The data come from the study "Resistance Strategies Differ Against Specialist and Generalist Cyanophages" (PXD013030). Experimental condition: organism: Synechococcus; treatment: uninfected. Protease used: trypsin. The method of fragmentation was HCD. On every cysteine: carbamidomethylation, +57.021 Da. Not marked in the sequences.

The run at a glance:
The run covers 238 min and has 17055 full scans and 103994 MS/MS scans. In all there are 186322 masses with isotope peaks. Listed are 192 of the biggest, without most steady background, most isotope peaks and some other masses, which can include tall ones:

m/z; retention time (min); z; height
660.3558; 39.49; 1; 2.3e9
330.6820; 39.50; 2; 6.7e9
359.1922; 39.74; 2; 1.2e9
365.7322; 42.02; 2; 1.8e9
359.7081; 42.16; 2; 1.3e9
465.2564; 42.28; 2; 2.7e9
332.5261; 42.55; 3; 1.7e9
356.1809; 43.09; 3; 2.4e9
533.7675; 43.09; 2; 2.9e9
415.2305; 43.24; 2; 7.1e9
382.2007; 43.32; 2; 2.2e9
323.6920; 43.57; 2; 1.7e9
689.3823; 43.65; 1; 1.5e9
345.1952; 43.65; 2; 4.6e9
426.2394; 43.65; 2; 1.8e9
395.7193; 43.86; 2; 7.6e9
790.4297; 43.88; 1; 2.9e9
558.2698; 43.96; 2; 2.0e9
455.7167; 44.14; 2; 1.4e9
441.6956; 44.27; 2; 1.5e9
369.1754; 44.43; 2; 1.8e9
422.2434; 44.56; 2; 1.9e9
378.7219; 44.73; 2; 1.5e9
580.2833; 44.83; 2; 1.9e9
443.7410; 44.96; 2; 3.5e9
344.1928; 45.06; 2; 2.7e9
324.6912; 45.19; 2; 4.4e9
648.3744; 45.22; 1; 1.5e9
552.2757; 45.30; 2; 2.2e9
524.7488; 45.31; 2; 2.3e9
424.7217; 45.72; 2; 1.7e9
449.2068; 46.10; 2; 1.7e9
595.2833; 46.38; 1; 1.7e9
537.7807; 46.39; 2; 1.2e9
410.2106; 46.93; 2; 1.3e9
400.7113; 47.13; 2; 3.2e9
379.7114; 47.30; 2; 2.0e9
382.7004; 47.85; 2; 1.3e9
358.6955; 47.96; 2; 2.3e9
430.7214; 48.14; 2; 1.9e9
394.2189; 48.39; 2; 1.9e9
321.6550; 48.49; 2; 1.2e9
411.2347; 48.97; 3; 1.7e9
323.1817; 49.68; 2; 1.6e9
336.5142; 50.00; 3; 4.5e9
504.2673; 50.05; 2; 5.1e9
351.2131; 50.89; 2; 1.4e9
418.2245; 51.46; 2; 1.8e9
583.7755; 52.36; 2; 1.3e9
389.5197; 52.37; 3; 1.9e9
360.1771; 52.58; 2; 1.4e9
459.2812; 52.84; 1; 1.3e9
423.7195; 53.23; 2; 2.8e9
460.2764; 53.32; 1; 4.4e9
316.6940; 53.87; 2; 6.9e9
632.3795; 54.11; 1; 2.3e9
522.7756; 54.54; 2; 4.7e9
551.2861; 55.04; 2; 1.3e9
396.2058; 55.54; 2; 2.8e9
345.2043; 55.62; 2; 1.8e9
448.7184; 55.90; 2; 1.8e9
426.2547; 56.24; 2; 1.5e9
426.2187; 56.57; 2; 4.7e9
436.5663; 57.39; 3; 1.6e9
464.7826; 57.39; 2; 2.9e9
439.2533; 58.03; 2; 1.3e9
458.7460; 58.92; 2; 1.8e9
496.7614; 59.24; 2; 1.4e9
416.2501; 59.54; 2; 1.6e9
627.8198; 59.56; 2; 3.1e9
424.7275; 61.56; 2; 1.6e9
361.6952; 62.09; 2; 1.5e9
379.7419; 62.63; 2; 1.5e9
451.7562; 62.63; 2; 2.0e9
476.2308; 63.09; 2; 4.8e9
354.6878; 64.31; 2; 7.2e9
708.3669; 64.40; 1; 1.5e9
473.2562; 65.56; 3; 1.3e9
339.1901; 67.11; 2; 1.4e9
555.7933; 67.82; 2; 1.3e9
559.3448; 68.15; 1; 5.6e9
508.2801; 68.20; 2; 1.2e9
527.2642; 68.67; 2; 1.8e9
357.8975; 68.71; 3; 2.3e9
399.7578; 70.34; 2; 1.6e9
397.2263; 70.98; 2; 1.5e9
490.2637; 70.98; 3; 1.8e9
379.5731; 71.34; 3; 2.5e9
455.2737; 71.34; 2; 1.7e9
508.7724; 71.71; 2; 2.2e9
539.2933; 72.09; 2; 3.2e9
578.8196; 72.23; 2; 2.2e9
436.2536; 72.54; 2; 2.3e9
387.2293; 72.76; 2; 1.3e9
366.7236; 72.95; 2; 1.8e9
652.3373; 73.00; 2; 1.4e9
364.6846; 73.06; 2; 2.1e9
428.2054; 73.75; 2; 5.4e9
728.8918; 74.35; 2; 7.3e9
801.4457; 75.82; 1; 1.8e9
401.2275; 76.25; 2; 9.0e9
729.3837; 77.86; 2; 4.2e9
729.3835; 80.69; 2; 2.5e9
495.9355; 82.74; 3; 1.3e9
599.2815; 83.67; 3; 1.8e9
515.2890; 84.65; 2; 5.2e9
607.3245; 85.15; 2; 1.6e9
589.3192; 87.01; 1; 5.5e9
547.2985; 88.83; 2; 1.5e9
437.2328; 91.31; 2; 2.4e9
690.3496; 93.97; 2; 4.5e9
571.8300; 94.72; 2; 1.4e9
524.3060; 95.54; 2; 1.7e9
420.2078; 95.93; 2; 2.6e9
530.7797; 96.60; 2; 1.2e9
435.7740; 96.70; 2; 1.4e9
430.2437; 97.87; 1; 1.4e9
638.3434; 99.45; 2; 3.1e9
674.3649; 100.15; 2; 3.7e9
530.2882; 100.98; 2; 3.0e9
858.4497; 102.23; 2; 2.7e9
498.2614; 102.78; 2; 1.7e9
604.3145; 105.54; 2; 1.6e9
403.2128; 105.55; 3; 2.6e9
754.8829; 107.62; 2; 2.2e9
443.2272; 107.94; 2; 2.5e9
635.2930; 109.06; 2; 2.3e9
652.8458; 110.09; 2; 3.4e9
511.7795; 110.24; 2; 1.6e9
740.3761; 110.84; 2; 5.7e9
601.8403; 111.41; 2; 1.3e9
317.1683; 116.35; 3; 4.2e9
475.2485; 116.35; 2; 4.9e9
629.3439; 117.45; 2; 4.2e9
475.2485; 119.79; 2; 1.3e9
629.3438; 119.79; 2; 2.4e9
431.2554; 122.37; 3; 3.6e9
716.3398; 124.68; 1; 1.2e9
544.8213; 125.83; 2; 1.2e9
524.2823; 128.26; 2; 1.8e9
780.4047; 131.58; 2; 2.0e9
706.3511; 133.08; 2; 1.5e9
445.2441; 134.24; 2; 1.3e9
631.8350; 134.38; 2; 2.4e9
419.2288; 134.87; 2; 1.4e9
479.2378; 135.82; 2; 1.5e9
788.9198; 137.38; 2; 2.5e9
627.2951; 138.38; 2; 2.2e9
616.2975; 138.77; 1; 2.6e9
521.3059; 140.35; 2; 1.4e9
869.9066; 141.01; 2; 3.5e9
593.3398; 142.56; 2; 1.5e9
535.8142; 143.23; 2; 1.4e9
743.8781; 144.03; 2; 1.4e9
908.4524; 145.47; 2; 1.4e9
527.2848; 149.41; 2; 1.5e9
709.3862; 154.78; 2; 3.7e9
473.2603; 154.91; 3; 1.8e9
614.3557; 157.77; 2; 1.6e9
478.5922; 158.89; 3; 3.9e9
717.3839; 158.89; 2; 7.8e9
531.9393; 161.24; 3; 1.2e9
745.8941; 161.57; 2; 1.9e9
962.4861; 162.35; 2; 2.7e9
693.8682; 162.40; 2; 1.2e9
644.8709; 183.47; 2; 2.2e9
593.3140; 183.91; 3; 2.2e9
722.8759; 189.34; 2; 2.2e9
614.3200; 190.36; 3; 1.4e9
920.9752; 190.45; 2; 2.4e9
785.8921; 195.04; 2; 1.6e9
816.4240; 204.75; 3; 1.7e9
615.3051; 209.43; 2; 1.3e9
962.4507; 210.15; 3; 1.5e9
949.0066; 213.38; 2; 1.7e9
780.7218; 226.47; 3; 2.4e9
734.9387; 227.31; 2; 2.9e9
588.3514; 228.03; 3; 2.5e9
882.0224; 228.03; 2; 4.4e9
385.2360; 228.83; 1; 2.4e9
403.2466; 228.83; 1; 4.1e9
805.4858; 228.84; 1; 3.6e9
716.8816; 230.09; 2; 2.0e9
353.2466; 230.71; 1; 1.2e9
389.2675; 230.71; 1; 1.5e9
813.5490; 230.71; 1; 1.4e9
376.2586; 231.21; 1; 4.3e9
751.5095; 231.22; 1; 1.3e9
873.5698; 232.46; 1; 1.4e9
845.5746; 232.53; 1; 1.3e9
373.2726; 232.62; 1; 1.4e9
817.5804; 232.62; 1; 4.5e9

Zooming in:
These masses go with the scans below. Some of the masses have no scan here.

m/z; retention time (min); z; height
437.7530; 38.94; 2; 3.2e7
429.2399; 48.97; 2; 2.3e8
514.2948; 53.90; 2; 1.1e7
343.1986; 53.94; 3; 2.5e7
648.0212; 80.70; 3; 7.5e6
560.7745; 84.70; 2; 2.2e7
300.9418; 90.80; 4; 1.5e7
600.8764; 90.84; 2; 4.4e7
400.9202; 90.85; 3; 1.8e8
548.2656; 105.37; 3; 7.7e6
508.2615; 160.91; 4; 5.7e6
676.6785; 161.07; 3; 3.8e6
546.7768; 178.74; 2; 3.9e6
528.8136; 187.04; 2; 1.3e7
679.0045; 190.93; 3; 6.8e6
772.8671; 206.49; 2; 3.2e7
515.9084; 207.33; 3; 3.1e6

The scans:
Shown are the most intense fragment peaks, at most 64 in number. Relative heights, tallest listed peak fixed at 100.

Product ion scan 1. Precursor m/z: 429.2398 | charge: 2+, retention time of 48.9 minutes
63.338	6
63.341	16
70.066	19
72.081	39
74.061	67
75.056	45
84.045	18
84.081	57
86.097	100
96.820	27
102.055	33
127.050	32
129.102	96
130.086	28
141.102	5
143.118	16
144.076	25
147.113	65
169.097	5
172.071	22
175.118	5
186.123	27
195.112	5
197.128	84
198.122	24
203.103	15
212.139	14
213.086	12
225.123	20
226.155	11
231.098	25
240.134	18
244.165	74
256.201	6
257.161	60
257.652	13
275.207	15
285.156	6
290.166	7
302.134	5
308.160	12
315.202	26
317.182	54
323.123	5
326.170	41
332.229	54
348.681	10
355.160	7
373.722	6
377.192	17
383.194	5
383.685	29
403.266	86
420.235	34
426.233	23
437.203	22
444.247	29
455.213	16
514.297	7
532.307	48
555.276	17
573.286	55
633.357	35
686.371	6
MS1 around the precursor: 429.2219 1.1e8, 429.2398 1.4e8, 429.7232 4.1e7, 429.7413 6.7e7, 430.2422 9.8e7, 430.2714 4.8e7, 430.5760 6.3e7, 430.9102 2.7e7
Matched peaks: 74.06 [T immonium] | 84.05 [a1] | 84.08 [K-NH3 immonium] | 86.10 [L/I immonium] | 102.06 [E immonium] | 129.10 [y1-H2O] | 130.09 [y1-NH3] | 147.11 [y1] | 186.12 [internal GK] | 197.13 [a2] | 203.10 [internal TE-CO] | 213.09 [internal TE-H2O] | 225.12 [b2] | 231.10 [internal TE] | 257.16 [internal AGK] | 257.65 [y5-H2O 2+] | 275.21 [y2] | 302.13 [internal TEA] | 308.16 [b3-H2O] | 315.20 [y3-NH3] | 317.18 [y6 2+] | 326.17 [b3] | 332.23 [y3] | 373.72 [y7 2+] | 403.27 [y4] | 420.24 [precursor-H2O 2+] | 437.20 [b4-H2O] | 455.21 [b4] | 514.30 [y5-H2O] | 532.31 [y5] | 633.36 [y6]
Best hit: (pyro)-QLTEAGKK [0.99]

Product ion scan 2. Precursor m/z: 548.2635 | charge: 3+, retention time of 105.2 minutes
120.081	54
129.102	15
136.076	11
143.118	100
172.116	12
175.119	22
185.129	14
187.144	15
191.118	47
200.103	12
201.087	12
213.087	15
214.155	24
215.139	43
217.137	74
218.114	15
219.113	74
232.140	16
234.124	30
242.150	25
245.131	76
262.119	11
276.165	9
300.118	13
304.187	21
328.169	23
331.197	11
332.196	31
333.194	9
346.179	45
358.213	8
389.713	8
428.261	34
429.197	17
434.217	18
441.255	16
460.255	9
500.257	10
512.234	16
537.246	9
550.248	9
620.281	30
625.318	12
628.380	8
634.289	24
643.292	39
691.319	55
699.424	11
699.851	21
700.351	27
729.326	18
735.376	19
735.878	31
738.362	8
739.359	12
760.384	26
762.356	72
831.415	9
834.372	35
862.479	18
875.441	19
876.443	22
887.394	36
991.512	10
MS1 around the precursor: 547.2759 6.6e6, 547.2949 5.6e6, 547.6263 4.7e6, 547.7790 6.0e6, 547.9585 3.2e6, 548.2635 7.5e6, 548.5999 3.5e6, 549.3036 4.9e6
Matched peaks: 175.12 [y1] | 217.14 [a2] | 245.13 [b2] | 276.17 [y2] | 300.12 [internal PDS] | 358.21 [b3] | 429.20 [y13 3+] | 500.26 [y4] | 537.25 [y11 2+] | 634.29 [y13-H2O 2+] | 643.29 [y13 2+] | 691.32 [y14-NH3 2+] | 729.33 [y7] | 887.39 [y9]
Best hit: MLLPDSVGTGGDSHTR [0.90]
Probably co-isolated: AFIAAADVCR (2+), giving 219.11 [b2] | 332.20 [b3] | 434.22 [y3] | 620.28 [y5] | 762.36 [y7] | 875.44 [y8]

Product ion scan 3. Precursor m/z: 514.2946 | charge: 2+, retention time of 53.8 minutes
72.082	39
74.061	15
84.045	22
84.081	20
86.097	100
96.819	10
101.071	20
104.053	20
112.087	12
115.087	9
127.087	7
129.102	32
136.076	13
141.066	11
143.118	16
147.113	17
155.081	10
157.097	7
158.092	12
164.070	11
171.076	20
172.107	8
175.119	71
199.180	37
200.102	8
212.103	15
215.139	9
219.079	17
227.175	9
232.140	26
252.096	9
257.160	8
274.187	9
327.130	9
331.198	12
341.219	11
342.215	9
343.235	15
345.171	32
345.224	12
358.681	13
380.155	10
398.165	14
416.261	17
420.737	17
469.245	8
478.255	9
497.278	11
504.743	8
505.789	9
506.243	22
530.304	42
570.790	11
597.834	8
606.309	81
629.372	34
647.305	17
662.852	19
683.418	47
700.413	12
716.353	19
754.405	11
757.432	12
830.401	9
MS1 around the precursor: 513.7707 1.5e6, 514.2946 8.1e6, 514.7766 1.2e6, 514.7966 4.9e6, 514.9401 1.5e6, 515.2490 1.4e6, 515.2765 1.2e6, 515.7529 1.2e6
Matched peaks: 72.08 [V immonium] | 84.05 [Q-NH3 immonium] | 86.10 [L/I immonium] | 101.07 [Q immonium] | 104.05 [M immonium] | 112.09 [R-NH3 immonium] | 158.09 [y1-NH3] | 175.12 [y1] | 257.16 [y2-NH3] | 274.19 [y2] | 342.22 [y6 2+] | 345.17 [b3] | 505.79 [precursor-NH3 2+] | 683.42 [y6] | 754.41 [b7]
Best hit: MGRPIAQVR [0.90]

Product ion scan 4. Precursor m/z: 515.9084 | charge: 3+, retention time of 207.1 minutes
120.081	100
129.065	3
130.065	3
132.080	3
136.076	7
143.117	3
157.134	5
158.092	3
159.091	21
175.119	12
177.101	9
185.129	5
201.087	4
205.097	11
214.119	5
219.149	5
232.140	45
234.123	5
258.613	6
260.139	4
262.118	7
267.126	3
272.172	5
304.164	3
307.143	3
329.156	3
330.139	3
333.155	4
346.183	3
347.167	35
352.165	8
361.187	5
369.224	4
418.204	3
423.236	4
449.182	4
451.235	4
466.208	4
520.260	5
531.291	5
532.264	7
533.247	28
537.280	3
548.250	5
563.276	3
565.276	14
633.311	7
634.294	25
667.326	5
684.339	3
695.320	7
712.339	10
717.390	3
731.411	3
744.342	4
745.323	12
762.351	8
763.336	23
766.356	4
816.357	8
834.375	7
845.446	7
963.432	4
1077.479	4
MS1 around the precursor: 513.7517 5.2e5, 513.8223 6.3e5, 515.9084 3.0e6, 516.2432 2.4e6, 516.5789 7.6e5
Matched peaks: 120.08 [F immonium] | 158.09 [y1-NH3] | 159.09 [W immonium] | 175.12 [y1] | 177.10 [a2] | 201.09 [internal AE] | 205.10 [b2] | 214.12 [internal VN] | 232.14 [y2] | 234.12 [internal NF-CO] | 258.61 [y4-NH3 2+] | 262.12 [internal NF] | 267.13 [y4 2+] | 304.16 [internal GFV] | 329.16 [y3-H2O] | 330.14 [y3-NH3] | 333.16 [internal NFA] | 347.17 [y3] | 352.17 [b3] | 361.19 [internal FVN] | 423.24 [a4] | 451.24 [b4] | 533.25 [y4] | 537.28 [a5] | 548.25 [y9 2+] | 565.28 [b5] | 634.29 [y5] | 695.32 [b6-NH3] | 712.34 [b6] | 745.32 [y6-H2O] | 763.34 [y6] | 766.36 [b7-NH3] | 816.36 [y7-H2O] | 834.38 [y7] | 963.43 [y8-H2O] | 1077.48 [y9-H2O]
Best hit: FGFVNFAETWN(deam)GR [0.99]

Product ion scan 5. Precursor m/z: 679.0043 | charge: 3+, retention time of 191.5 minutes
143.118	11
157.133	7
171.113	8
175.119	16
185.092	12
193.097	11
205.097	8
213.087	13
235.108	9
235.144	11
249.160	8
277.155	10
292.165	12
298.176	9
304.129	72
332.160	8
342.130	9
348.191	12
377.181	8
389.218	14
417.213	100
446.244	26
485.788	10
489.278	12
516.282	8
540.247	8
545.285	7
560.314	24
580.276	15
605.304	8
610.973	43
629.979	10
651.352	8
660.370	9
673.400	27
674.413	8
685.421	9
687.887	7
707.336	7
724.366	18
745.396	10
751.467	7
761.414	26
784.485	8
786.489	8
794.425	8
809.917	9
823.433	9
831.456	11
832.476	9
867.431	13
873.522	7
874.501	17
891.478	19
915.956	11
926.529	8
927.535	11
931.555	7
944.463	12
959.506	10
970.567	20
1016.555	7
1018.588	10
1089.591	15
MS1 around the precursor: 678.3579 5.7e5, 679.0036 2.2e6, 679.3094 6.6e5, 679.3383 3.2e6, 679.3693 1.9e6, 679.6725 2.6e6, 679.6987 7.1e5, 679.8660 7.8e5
Matched peaks: 175.12 [y1] | 205.10 [b2] | 610.97 [y16 3+] | 629.98 [y17 3+] | 660.37 [y5] | 687.89 [y12 2+] | 745.40 [y13 2+] | 761.41 [y6] | 809.92 [y14 2+] | 867.43 [y15 2+] | 874.50 [y7] | 915.96 [y16 2+] | 944.46 [y17 2+] | 1089.59 [y9]
Best hit: FGPDEDTAISQLTDELKR [0.99]

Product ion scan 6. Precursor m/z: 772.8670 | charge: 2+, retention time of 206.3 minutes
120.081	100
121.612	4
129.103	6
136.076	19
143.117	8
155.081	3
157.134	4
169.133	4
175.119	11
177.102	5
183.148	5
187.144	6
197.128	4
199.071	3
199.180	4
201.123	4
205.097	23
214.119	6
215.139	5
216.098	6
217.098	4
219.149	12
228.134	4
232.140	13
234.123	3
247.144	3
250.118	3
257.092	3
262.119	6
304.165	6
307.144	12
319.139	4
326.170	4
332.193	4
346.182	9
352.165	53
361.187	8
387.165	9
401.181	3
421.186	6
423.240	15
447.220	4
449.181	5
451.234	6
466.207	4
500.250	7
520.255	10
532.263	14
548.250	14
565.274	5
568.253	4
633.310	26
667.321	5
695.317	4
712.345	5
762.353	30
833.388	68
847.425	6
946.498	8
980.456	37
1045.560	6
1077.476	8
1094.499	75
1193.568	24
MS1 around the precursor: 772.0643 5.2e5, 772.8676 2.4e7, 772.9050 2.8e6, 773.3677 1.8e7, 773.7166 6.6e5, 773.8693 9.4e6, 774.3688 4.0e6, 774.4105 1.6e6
Against scan 4, the neutral mass is about 0.98 Da lighter. Shared peaks include scan 4's b2, b3, b4, b5, b6, y1 and y2. Shifted by that mass: that scan's y3 to 346.18, y4 to 532.26, y5 to 633.31, y6 to 762.35, y7 to 833.39.
Matched peaks: 120.08 [F immonium] | 175.12 [y1] | 177.10 [a2] | 205.10 [b2] | 214.12 [internal VN] | 219.15 [internal FV-CO] | 232.14 [y2] | 234.12 [internal NF-CO] | 247.14 [internal FV] | 262.12 [internal NF] | 304.17 [internal GFV] | 346.18 [y3] | 352.17 [b3] | 361.19 [internal FVN] | 423.24 [a4] | 451.23 [b4] | 532.26 [y4] | 548.25 [b5-NH3] | 565.27 [b5] | 633.31 [y5] | 695.32 [b6-NH3] | 712.35 [b6] | 762.35 [y6] | 833.39 [y7] | 980.46 [y8] | 1077.48 [y9-NH3] | 1094.50 [y9] | 1193.57 [y10]
Best hit: FGFVNFAETWNGR [0.99]

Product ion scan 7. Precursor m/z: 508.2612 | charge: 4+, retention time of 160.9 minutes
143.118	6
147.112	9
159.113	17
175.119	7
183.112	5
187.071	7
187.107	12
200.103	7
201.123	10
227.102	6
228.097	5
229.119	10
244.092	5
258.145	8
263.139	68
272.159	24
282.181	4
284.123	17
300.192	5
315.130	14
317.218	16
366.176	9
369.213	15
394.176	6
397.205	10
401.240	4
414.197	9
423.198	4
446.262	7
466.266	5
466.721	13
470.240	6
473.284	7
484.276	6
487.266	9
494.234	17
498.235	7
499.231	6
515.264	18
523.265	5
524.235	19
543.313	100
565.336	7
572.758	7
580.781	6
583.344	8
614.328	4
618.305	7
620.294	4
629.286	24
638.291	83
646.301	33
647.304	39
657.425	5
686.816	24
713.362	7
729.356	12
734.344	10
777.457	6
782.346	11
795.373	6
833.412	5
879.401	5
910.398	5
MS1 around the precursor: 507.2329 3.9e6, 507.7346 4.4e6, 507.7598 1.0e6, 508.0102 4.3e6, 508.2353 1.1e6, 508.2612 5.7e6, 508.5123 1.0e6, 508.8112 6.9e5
Matched peaks: 147.11 [y1] | 159.11 [y3 2+] | 187.07 [internal EG] | 201.12 [a2] | 227.10 [internal PE] | 229.12 [b2] | 272.16 [y5 2+] | 284.12 [internal PEG] | 300.19 [y3-NH3] | 317.22 [y3] | 366.18 [b3] | 397.21 [internal LPEG] | 423.20 [b4] | 446.26 [y4] | 466.72 [b9 2+] | 494.23 [b5] | 523.27 [b10 2+] | 543.31 [y5] | 580.78 [b11 2+] | 629.29 [b12-H2O 2+] | 638.29 [b12 2+] | 686.82 [b13 2+] | 795.37 [b8]
Best hit: LDHGAPGFHLDDPLPEGLK via the M+2 peak [0.99]

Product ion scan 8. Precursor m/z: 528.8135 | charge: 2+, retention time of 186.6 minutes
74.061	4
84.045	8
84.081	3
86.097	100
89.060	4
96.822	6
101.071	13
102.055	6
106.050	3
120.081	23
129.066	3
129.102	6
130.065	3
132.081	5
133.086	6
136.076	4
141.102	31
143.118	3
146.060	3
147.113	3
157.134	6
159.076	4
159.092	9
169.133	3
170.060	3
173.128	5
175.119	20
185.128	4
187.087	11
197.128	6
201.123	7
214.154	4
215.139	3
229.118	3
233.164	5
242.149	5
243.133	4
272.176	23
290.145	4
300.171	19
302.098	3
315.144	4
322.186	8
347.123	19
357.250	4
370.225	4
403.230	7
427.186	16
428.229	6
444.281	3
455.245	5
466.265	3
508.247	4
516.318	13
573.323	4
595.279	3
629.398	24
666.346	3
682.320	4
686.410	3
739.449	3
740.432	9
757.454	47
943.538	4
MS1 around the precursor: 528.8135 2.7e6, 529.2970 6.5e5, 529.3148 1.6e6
Matched peaks: 84.05 [Q-NH3 immonium] | 86.10 [L/I immonium] | 101.07 [Q immonium] | 159.09 [W immonium] | 175.12 [y1] | 201.12 [internal LD-CO] | 214.15 [internal QI-CO] | 229.12 [internal LD] | 242.15 [internal QI] | 272.18 [a2] | 290.15 [y2] | 300.17 [b2] | 315.14 [internal WQ] | 370.23 [y6-H2O 2+] | 403.23 [y3] | 428.23 [b3] | 516.32 [y4] | 629.40 [y5] | 739.45 [y6-H2O] | 740.43 [y6-NH3] | 757.45 [y6] | 943.54 [y7]
Best hit: LWQILLDR [0.99]

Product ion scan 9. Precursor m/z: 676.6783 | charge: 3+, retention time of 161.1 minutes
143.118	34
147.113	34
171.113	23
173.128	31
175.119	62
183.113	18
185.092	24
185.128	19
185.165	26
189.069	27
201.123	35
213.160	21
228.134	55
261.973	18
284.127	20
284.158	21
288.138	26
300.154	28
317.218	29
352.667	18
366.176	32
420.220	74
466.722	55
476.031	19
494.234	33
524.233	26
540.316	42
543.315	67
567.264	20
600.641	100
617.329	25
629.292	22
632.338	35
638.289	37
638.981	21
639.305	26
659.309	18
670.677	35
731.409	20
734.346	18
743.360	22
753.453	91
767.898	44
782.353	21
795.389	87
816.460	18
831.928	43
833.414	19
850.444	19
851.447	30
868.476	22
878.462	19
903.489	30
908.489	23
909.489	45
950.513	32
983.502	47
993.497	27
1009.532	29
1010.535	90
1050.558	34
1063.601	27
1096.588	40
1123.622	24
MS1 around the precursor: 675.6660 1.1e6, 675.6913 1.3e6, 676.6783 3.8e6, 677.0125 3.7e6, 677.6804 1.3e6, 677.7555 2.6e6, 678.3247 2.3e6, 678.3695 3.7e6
Matched peaks: 147.11 [y1] | 201.12 [a2] | 300.15 [internal EGL] | 317.22 [y3] | 366.18 [b3] | 466.72 [b9 2+] | 494.23 [b5] | 543.32 [y5] | 600.64 [y17 3+] | 617.33 [y11 2+] | 629.29 [b12-H2O 2+] | 638.29 [b12 2+] | 638.98 [y18 3+] | 670.68 [precursor-H2O 3+] | 734.35 [b14-H2O 2+] | 743.36 [b14 2+] | 753.45 [y7] | 767.90 [y14 2+] | 831.93 [y16 2+] | 851.45 [y8-NH3] | 868.48 [y8] | 983.50 [y9] | 1096.59 [y10]
Best hit: LDHGAPGFHLDDPLPEGLK [0.99]

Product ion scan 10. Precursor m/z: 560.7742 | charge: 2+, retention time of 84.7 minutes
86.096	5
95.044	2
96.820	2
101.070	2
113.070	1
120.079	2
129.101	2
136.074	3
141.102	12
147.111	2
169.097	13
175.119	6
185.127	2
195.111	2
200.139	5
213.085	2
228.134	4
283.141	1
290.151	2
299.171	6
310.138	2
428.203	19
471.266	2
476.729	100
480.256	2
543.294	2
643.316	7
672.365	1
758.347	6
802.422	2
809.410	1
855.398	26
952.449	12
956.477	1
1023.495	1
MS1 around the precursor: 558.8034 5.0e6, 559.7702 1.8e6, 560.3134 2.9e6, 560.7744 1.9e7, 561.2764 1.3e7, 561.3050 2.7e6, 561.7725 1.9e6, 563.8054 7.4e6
Matched peaks: 136.07 [Y immonium] | 141.10 [a2] | 169.10 [b2] | 175.12 [y1] | 195.11 [internal PP] | 213.09 [internal PD] | 310.14 [internal PPD] | 428.20 [y7 2+] | 476.73 [y8 2+] | 480.26 [y4] | 643.32 [y5] | 758.35 [y6] | 855.40 [y7] | 952.45 [y8] | 1023.50 [y9]
Best hit: PAPPDYYAAR [0.99]

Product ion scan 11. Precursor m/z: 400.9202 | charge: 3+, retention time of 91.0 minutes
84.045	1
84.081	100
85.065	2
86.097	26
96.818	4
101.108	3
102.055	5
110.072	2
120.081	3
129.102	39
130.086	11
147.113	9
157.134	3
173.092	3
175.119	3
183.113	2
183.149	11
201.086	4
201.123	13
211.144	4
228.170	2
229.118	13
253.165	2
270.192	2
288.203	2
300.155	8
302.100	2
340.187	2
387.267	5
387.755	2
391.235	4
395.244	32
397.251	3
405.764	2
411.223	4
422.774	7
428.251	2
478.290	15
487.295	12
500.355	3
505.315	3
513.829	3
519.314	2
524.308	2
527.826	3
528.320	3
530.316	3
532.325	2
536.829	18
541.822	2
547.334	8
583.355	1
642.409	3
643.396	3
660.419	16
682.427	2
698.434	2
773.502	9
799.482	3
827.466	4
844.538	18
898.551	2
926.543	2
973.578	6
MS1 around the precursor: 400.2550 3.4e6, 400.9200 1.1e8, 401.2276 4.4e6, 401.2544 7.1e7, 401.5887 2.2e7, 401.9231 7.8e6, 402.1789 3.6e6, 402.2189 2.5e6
Matched peaks: 84.05 [E-H2O immonium] | 84.08 [K-NH3 immonium] | 86.10 [L/I immonium] | 101.11 [a1] | 102.06 [E immonium] | 120.08 [F immonium] | 129.10 [y1-H2O] | 130.09 [y1-NH3] | 147.11 [y1] | 173.09 [internal EA-CO] | 201.09 [internal EA] | 201.12 [internal VE-CO] | 211.14 [b2-NH3] | 228.17 [b2] | 229.12 [internal VE] | 270.19 [internal IR] | 300.16 [internal VEA] | 340.19 [b3-NH3] | 391.24 [y3] | 395.24 [precursor-NH3 3+] | 397.25 [b7-NH3 2+] | 405.76 [b7 2+] | 411.22 [b4-NH3] | 422.77 [y7 2+] | 428.25 [b4] | 478.29 [y8-H2O 2+] | 487.30 [y8 2+] | 519.31 [b9-NH3 2+] | 524.31 [b5-NH3] | 527.83 [b9 2+] | 528.32 [y9-NH3 2+] | 536.83 [y9 2+] | 547.33 [y4] | 643.40 [y5-NH3] | 660.42 [y5] | 773.50 [y6] | 844.54 [y7] | 973.58 [y8]
Best hit: KVEAIIRPFK [0.99]

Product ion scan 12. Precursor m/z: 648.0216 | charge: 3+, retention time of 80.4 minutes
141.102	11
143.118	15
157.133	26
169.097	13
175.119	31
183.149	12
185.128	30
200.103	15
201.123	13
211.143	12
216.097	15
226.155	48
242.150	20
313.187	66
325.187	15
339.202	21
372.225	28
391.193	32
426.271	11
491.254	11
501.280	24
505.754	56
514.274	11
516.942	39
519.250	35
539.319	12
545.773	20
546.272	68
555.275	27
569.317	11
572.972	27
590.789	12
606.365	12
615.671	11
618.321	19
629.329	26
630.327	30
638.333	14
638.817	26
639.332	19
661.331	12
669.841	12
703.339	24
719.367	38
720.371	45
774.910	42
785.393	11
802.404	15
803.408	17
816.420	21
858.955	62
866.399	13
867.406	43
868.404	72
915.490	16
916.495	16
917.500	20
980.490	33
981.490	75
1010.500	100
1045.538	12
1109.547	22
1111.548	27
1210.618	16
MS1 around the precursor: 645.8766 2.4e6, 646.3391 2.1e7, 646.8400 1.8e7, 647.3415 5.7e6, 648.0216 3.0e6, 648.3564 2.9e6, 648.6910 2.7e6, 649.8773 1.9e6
Matched peaks: 175.12 [y1] | 216.10 [internal GAS] | 226.16 [b2] | 339.20 [internal PIQ] | 505.75 [y10 2+] | 539.32 [internal PIQVT] | 569.32 [y5] | 572.97 [y17 3+] | 606.37 [internal PAPIQV] | 615.67 [y18 3+] | 661.33 [y13-NH3 2+] | 669.84 [y13 2+] | 774.91 [y15 2+] | 785.39 [y7] | 858.96 [y17 2+] | 1010.50 [y10] | 1111.55 [y11] | 1210.62 [y12]
Best hit: PKPAPIQVTPGASEHTVGR [0.99]

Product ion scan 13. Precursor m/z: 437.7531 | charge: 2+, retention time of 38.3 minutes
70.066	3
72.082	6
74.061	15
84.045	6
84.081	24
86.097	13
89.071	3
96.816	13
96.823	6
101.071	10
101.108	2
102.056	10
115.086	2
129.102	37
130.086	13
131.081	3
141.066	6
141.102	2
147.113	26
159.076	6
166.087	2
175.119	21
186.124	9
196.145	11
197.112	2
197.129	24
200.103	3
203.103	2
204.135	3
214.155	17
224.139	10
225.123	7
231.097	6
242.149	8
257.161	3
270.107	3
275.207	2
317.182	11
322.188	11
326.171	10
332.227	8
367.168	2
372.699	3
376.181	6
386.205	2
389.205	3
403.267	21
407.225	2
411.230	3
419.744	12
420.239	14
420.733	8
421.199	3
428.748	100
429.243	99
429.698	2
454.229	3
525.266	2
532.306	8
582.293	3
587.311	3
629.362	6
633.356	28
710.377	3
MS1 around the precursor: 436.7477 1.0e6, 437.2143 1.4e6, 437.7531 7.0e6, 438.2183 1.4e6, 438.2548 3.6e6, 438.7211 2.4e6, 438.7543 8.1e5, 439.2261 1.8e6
Against scan 1, the neutral mass is about 17.03 Da heavier. Recurring here: that scan's y1, y2, y3, y4, y5, y6 and y6 2+. Shifted by that mass: that scan's b2 to 242.15.
Matched peaks: 74.06 [T immonium] | 84.05 [E-H2O immonium] | 84.08 [K-NH3 immonium] | 86.10 [L/I immonium] | 101.07 [a1] | 101.11 [K immonium] | 102.06 [E immonium] | 129.10 [y1-H2O] | 130.09 [y1-NH3] | 147.11 [y1] | 186.12 [internal GK] | 203.10 [internal TE-CO] | 214.16 [a2] | 224.14 [b2-H2O] | 225.12 [b2-NH3] | 231.10 [internal TE] | 242.15 [b2] | 257.16 [internal AGK] | 275.21 [y2] | 317.18 [y6 2+] | 326.17 [b3-NH3] | 332.23 [y3] | 386.21 [internal EAGK] | 403.27 [y4] | 428.75 [precursor-H2O 2+] | 429.24 [precursor-NH3 2+] | 454.23 [b4-H2O] | 525.27 [b5-H2O] | 532.31 [y5] | 582.29 [b6-H2O] | 633.36 [y6] | 710.38 [b7-H2O]
Best hit: QLTEAGKK [0.99]

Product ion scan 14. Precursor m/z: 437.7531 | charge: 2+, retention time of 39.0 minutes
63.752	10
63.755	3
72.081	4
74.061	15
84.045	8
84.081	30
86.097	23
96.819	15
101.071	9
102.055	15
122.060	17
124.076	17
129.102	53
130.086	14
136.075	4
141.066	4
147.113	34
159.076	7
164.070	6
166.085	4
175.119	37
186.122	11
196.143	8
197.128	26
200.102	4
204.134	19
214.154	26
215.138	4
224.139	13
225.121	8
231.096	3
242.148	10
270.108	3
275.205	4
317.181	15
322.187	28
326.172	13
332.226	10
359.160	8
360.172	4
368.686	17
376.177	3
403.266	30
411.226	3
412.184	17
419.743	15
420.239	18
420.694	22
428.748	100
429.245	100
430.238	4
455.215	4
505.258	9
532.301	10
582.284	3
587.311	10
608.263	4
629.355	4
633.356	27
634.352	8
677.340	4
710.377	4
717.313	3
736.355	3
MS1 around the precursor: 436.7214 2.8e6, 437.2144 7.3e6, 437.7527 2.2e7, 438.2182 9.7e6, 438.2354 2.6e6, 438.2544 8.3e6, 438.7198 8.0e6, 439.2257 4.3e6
Same precursor as scan 13. Shared peaks include scan 13's b2, y1, y2, y3, y4, y5, y6 and y6 2+.
Matched peaks: 74.06 [T immonium] | 84.05 [E-H2O immonium] | 84.08 [K-NH3 immonium] | 86.10 [L/I immonium] | 101.07 [a1] | 102.06 [E immonium] | 129.10 [y1-H2O] | 130.09 [y1-NH3] | 147.11 [y1] | 186.12 [internal GK] | 197.13 [internal LT-H2O] | 214.15 [a2] | 215.14 [internal LT] | 224.14 [b2-H2O] | 225.12 [b2-NH3] | 231.10 [internal TE] | 242.15 [b2] | 275.21 [y2] | 317.18 [y6 2+] | 326.17 [b3-NH3] | 332.23 [y3] | 403.27 [y4] | 428.75 [precursor-H2O 2+] | 429.25 [precursor-NH3 2+] | 455.22 [b4-NH3] | 532.30 [y5] | 582.28 [b6-H2O] | 633.36 [y6] | 710.38 [b7-H2O]
Best hit: QLTEAGKK [0.99]

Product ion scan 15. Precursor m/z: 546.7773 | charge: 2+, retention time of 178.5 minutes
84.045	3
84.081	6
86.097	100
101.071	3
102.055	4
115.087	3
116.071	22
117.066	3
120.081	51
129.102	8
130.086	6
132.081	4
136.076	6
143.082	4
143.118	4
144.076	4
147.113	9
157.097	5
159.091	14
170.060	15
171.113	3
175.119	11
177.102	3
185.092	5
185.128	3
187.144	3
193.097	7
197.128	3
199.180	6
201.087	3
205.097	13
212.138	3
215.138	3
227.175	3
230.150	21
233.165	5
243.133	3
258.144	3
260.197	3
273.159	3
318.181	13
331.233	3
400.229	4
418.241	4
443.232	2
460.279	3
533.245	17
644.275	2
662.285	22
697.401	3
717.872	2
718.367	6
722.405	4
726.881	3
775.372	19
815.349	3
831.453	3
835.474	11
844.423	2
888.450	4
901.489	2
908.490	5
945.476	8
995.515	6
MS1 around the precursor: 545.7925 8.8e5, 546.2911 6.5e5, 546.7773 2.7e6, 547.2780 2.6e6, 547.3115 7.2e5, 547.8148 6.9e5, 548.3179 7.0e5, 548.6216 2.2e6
Matched peaks: 84.05 [E-H2O immonium] | 86.10 [L/I immonium] | 102.06 [E immonium] | 120.08 [F immonium] | 143.12 [internal GL-CO] | 159.09 [W immonium] | 171.11 [internal GL] | 175.12 [y1] | 177.10 [a2] | 199.18 [internal LL-CO] | 205.10 [b2] | 215.14 [internal LE-CO] | 227.18 [internal LL] | 243.13 [internal LE] | 318.18 [b3] | 533.25 [y4] | 644.28 [y5-H2O] | 662.29 [y5] | 775.37 [y6] | 888.45 [y7] | 945.48 [y8]
Best hit: FGLLEGWDR [0.99]

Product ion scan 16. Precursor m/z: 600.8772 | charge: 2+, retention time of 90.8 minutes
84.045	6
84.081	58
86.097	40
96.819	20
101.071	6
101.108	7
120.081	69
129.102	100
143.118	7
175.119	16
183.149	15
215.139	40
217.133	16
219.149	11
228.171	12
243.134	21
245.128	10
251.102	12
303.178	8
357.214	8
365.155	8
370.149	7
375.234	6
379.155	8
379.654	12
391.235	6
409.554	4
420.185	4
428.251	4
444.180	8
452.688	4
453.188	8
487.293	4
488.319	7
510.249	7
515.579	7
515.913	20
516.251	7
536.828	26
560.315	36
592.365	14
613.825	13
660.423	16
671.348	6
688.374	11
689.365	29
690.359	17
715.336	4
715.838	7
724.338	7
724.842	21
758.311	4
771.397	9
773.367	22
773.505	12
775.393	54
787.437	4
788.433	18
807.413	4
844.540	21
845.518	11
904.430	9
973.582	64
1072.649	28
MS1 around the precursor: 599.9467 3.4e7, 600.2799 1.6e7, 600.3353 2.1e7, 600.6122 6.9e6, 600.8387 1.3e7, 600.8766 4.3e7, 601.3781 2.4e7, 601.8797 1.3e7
The same neutral mass as scan 11, in a different charge state and at about the same time. Shared peaks include that scan's b4, y3, y5, y6, y7, y8, y8 2+ and y9 2+.
Matched peaks: 84.05 [E-H2O immonium] | 84.08 [K-NH3 immonium] | 86.10 [L/I immonium] | 101.11 [a1] | 120.08 [F immonium] | 129.10 [y1-H2O] | 228.17 [b2] | 357.21 [b3] | 391.24 [y3] | 428.25 [b4] | 487.29 [y8 2+] | 536.83 [y9 2+] | 592.37 [precursor-NH3 2+] | 660.42 [y5] | 773.51 [y6] | 844.54 [y7] | 973.58 [y8] | 1072.65 [y9]
Best hit: KVEAIIRPFK [0.99]

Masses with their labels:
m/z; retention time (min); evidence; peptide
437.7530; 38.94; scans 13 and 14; QLTEAGKK
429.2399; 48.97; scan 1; (pyro)-QLTEAGKK
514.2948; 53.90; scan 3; MGRPIAQVR
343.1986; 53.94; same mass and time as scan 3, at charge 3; MGRPIAQVR
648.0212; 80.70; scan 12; PKPAPIQVTPGASEHTVGR
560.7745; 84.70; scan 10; PAPPDYYAAR
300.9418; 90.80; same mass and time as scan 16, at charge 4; KVEAIIRPFK
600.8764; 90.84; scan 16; KVEAIIRPFK
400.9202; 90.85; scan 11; KVEAIIRPFK
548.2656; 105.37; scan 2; MLLPDSVGTGGDSHTR
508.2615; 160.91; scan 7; LDHGAPGFHLDDPLPEGLK via the M+2 peak
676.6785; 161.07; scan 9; LDHGAPGFHLDDPLPEGLK
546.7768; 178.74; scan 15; FGLLEGWDR
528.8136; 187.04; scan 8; LWQILLDR
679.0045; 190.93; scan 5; FGPDEDTAISQLTDELKR
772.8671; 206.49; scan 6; FGFVNFAETWNGR
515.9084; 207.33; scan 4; FGFVNFAETWN(deam)GR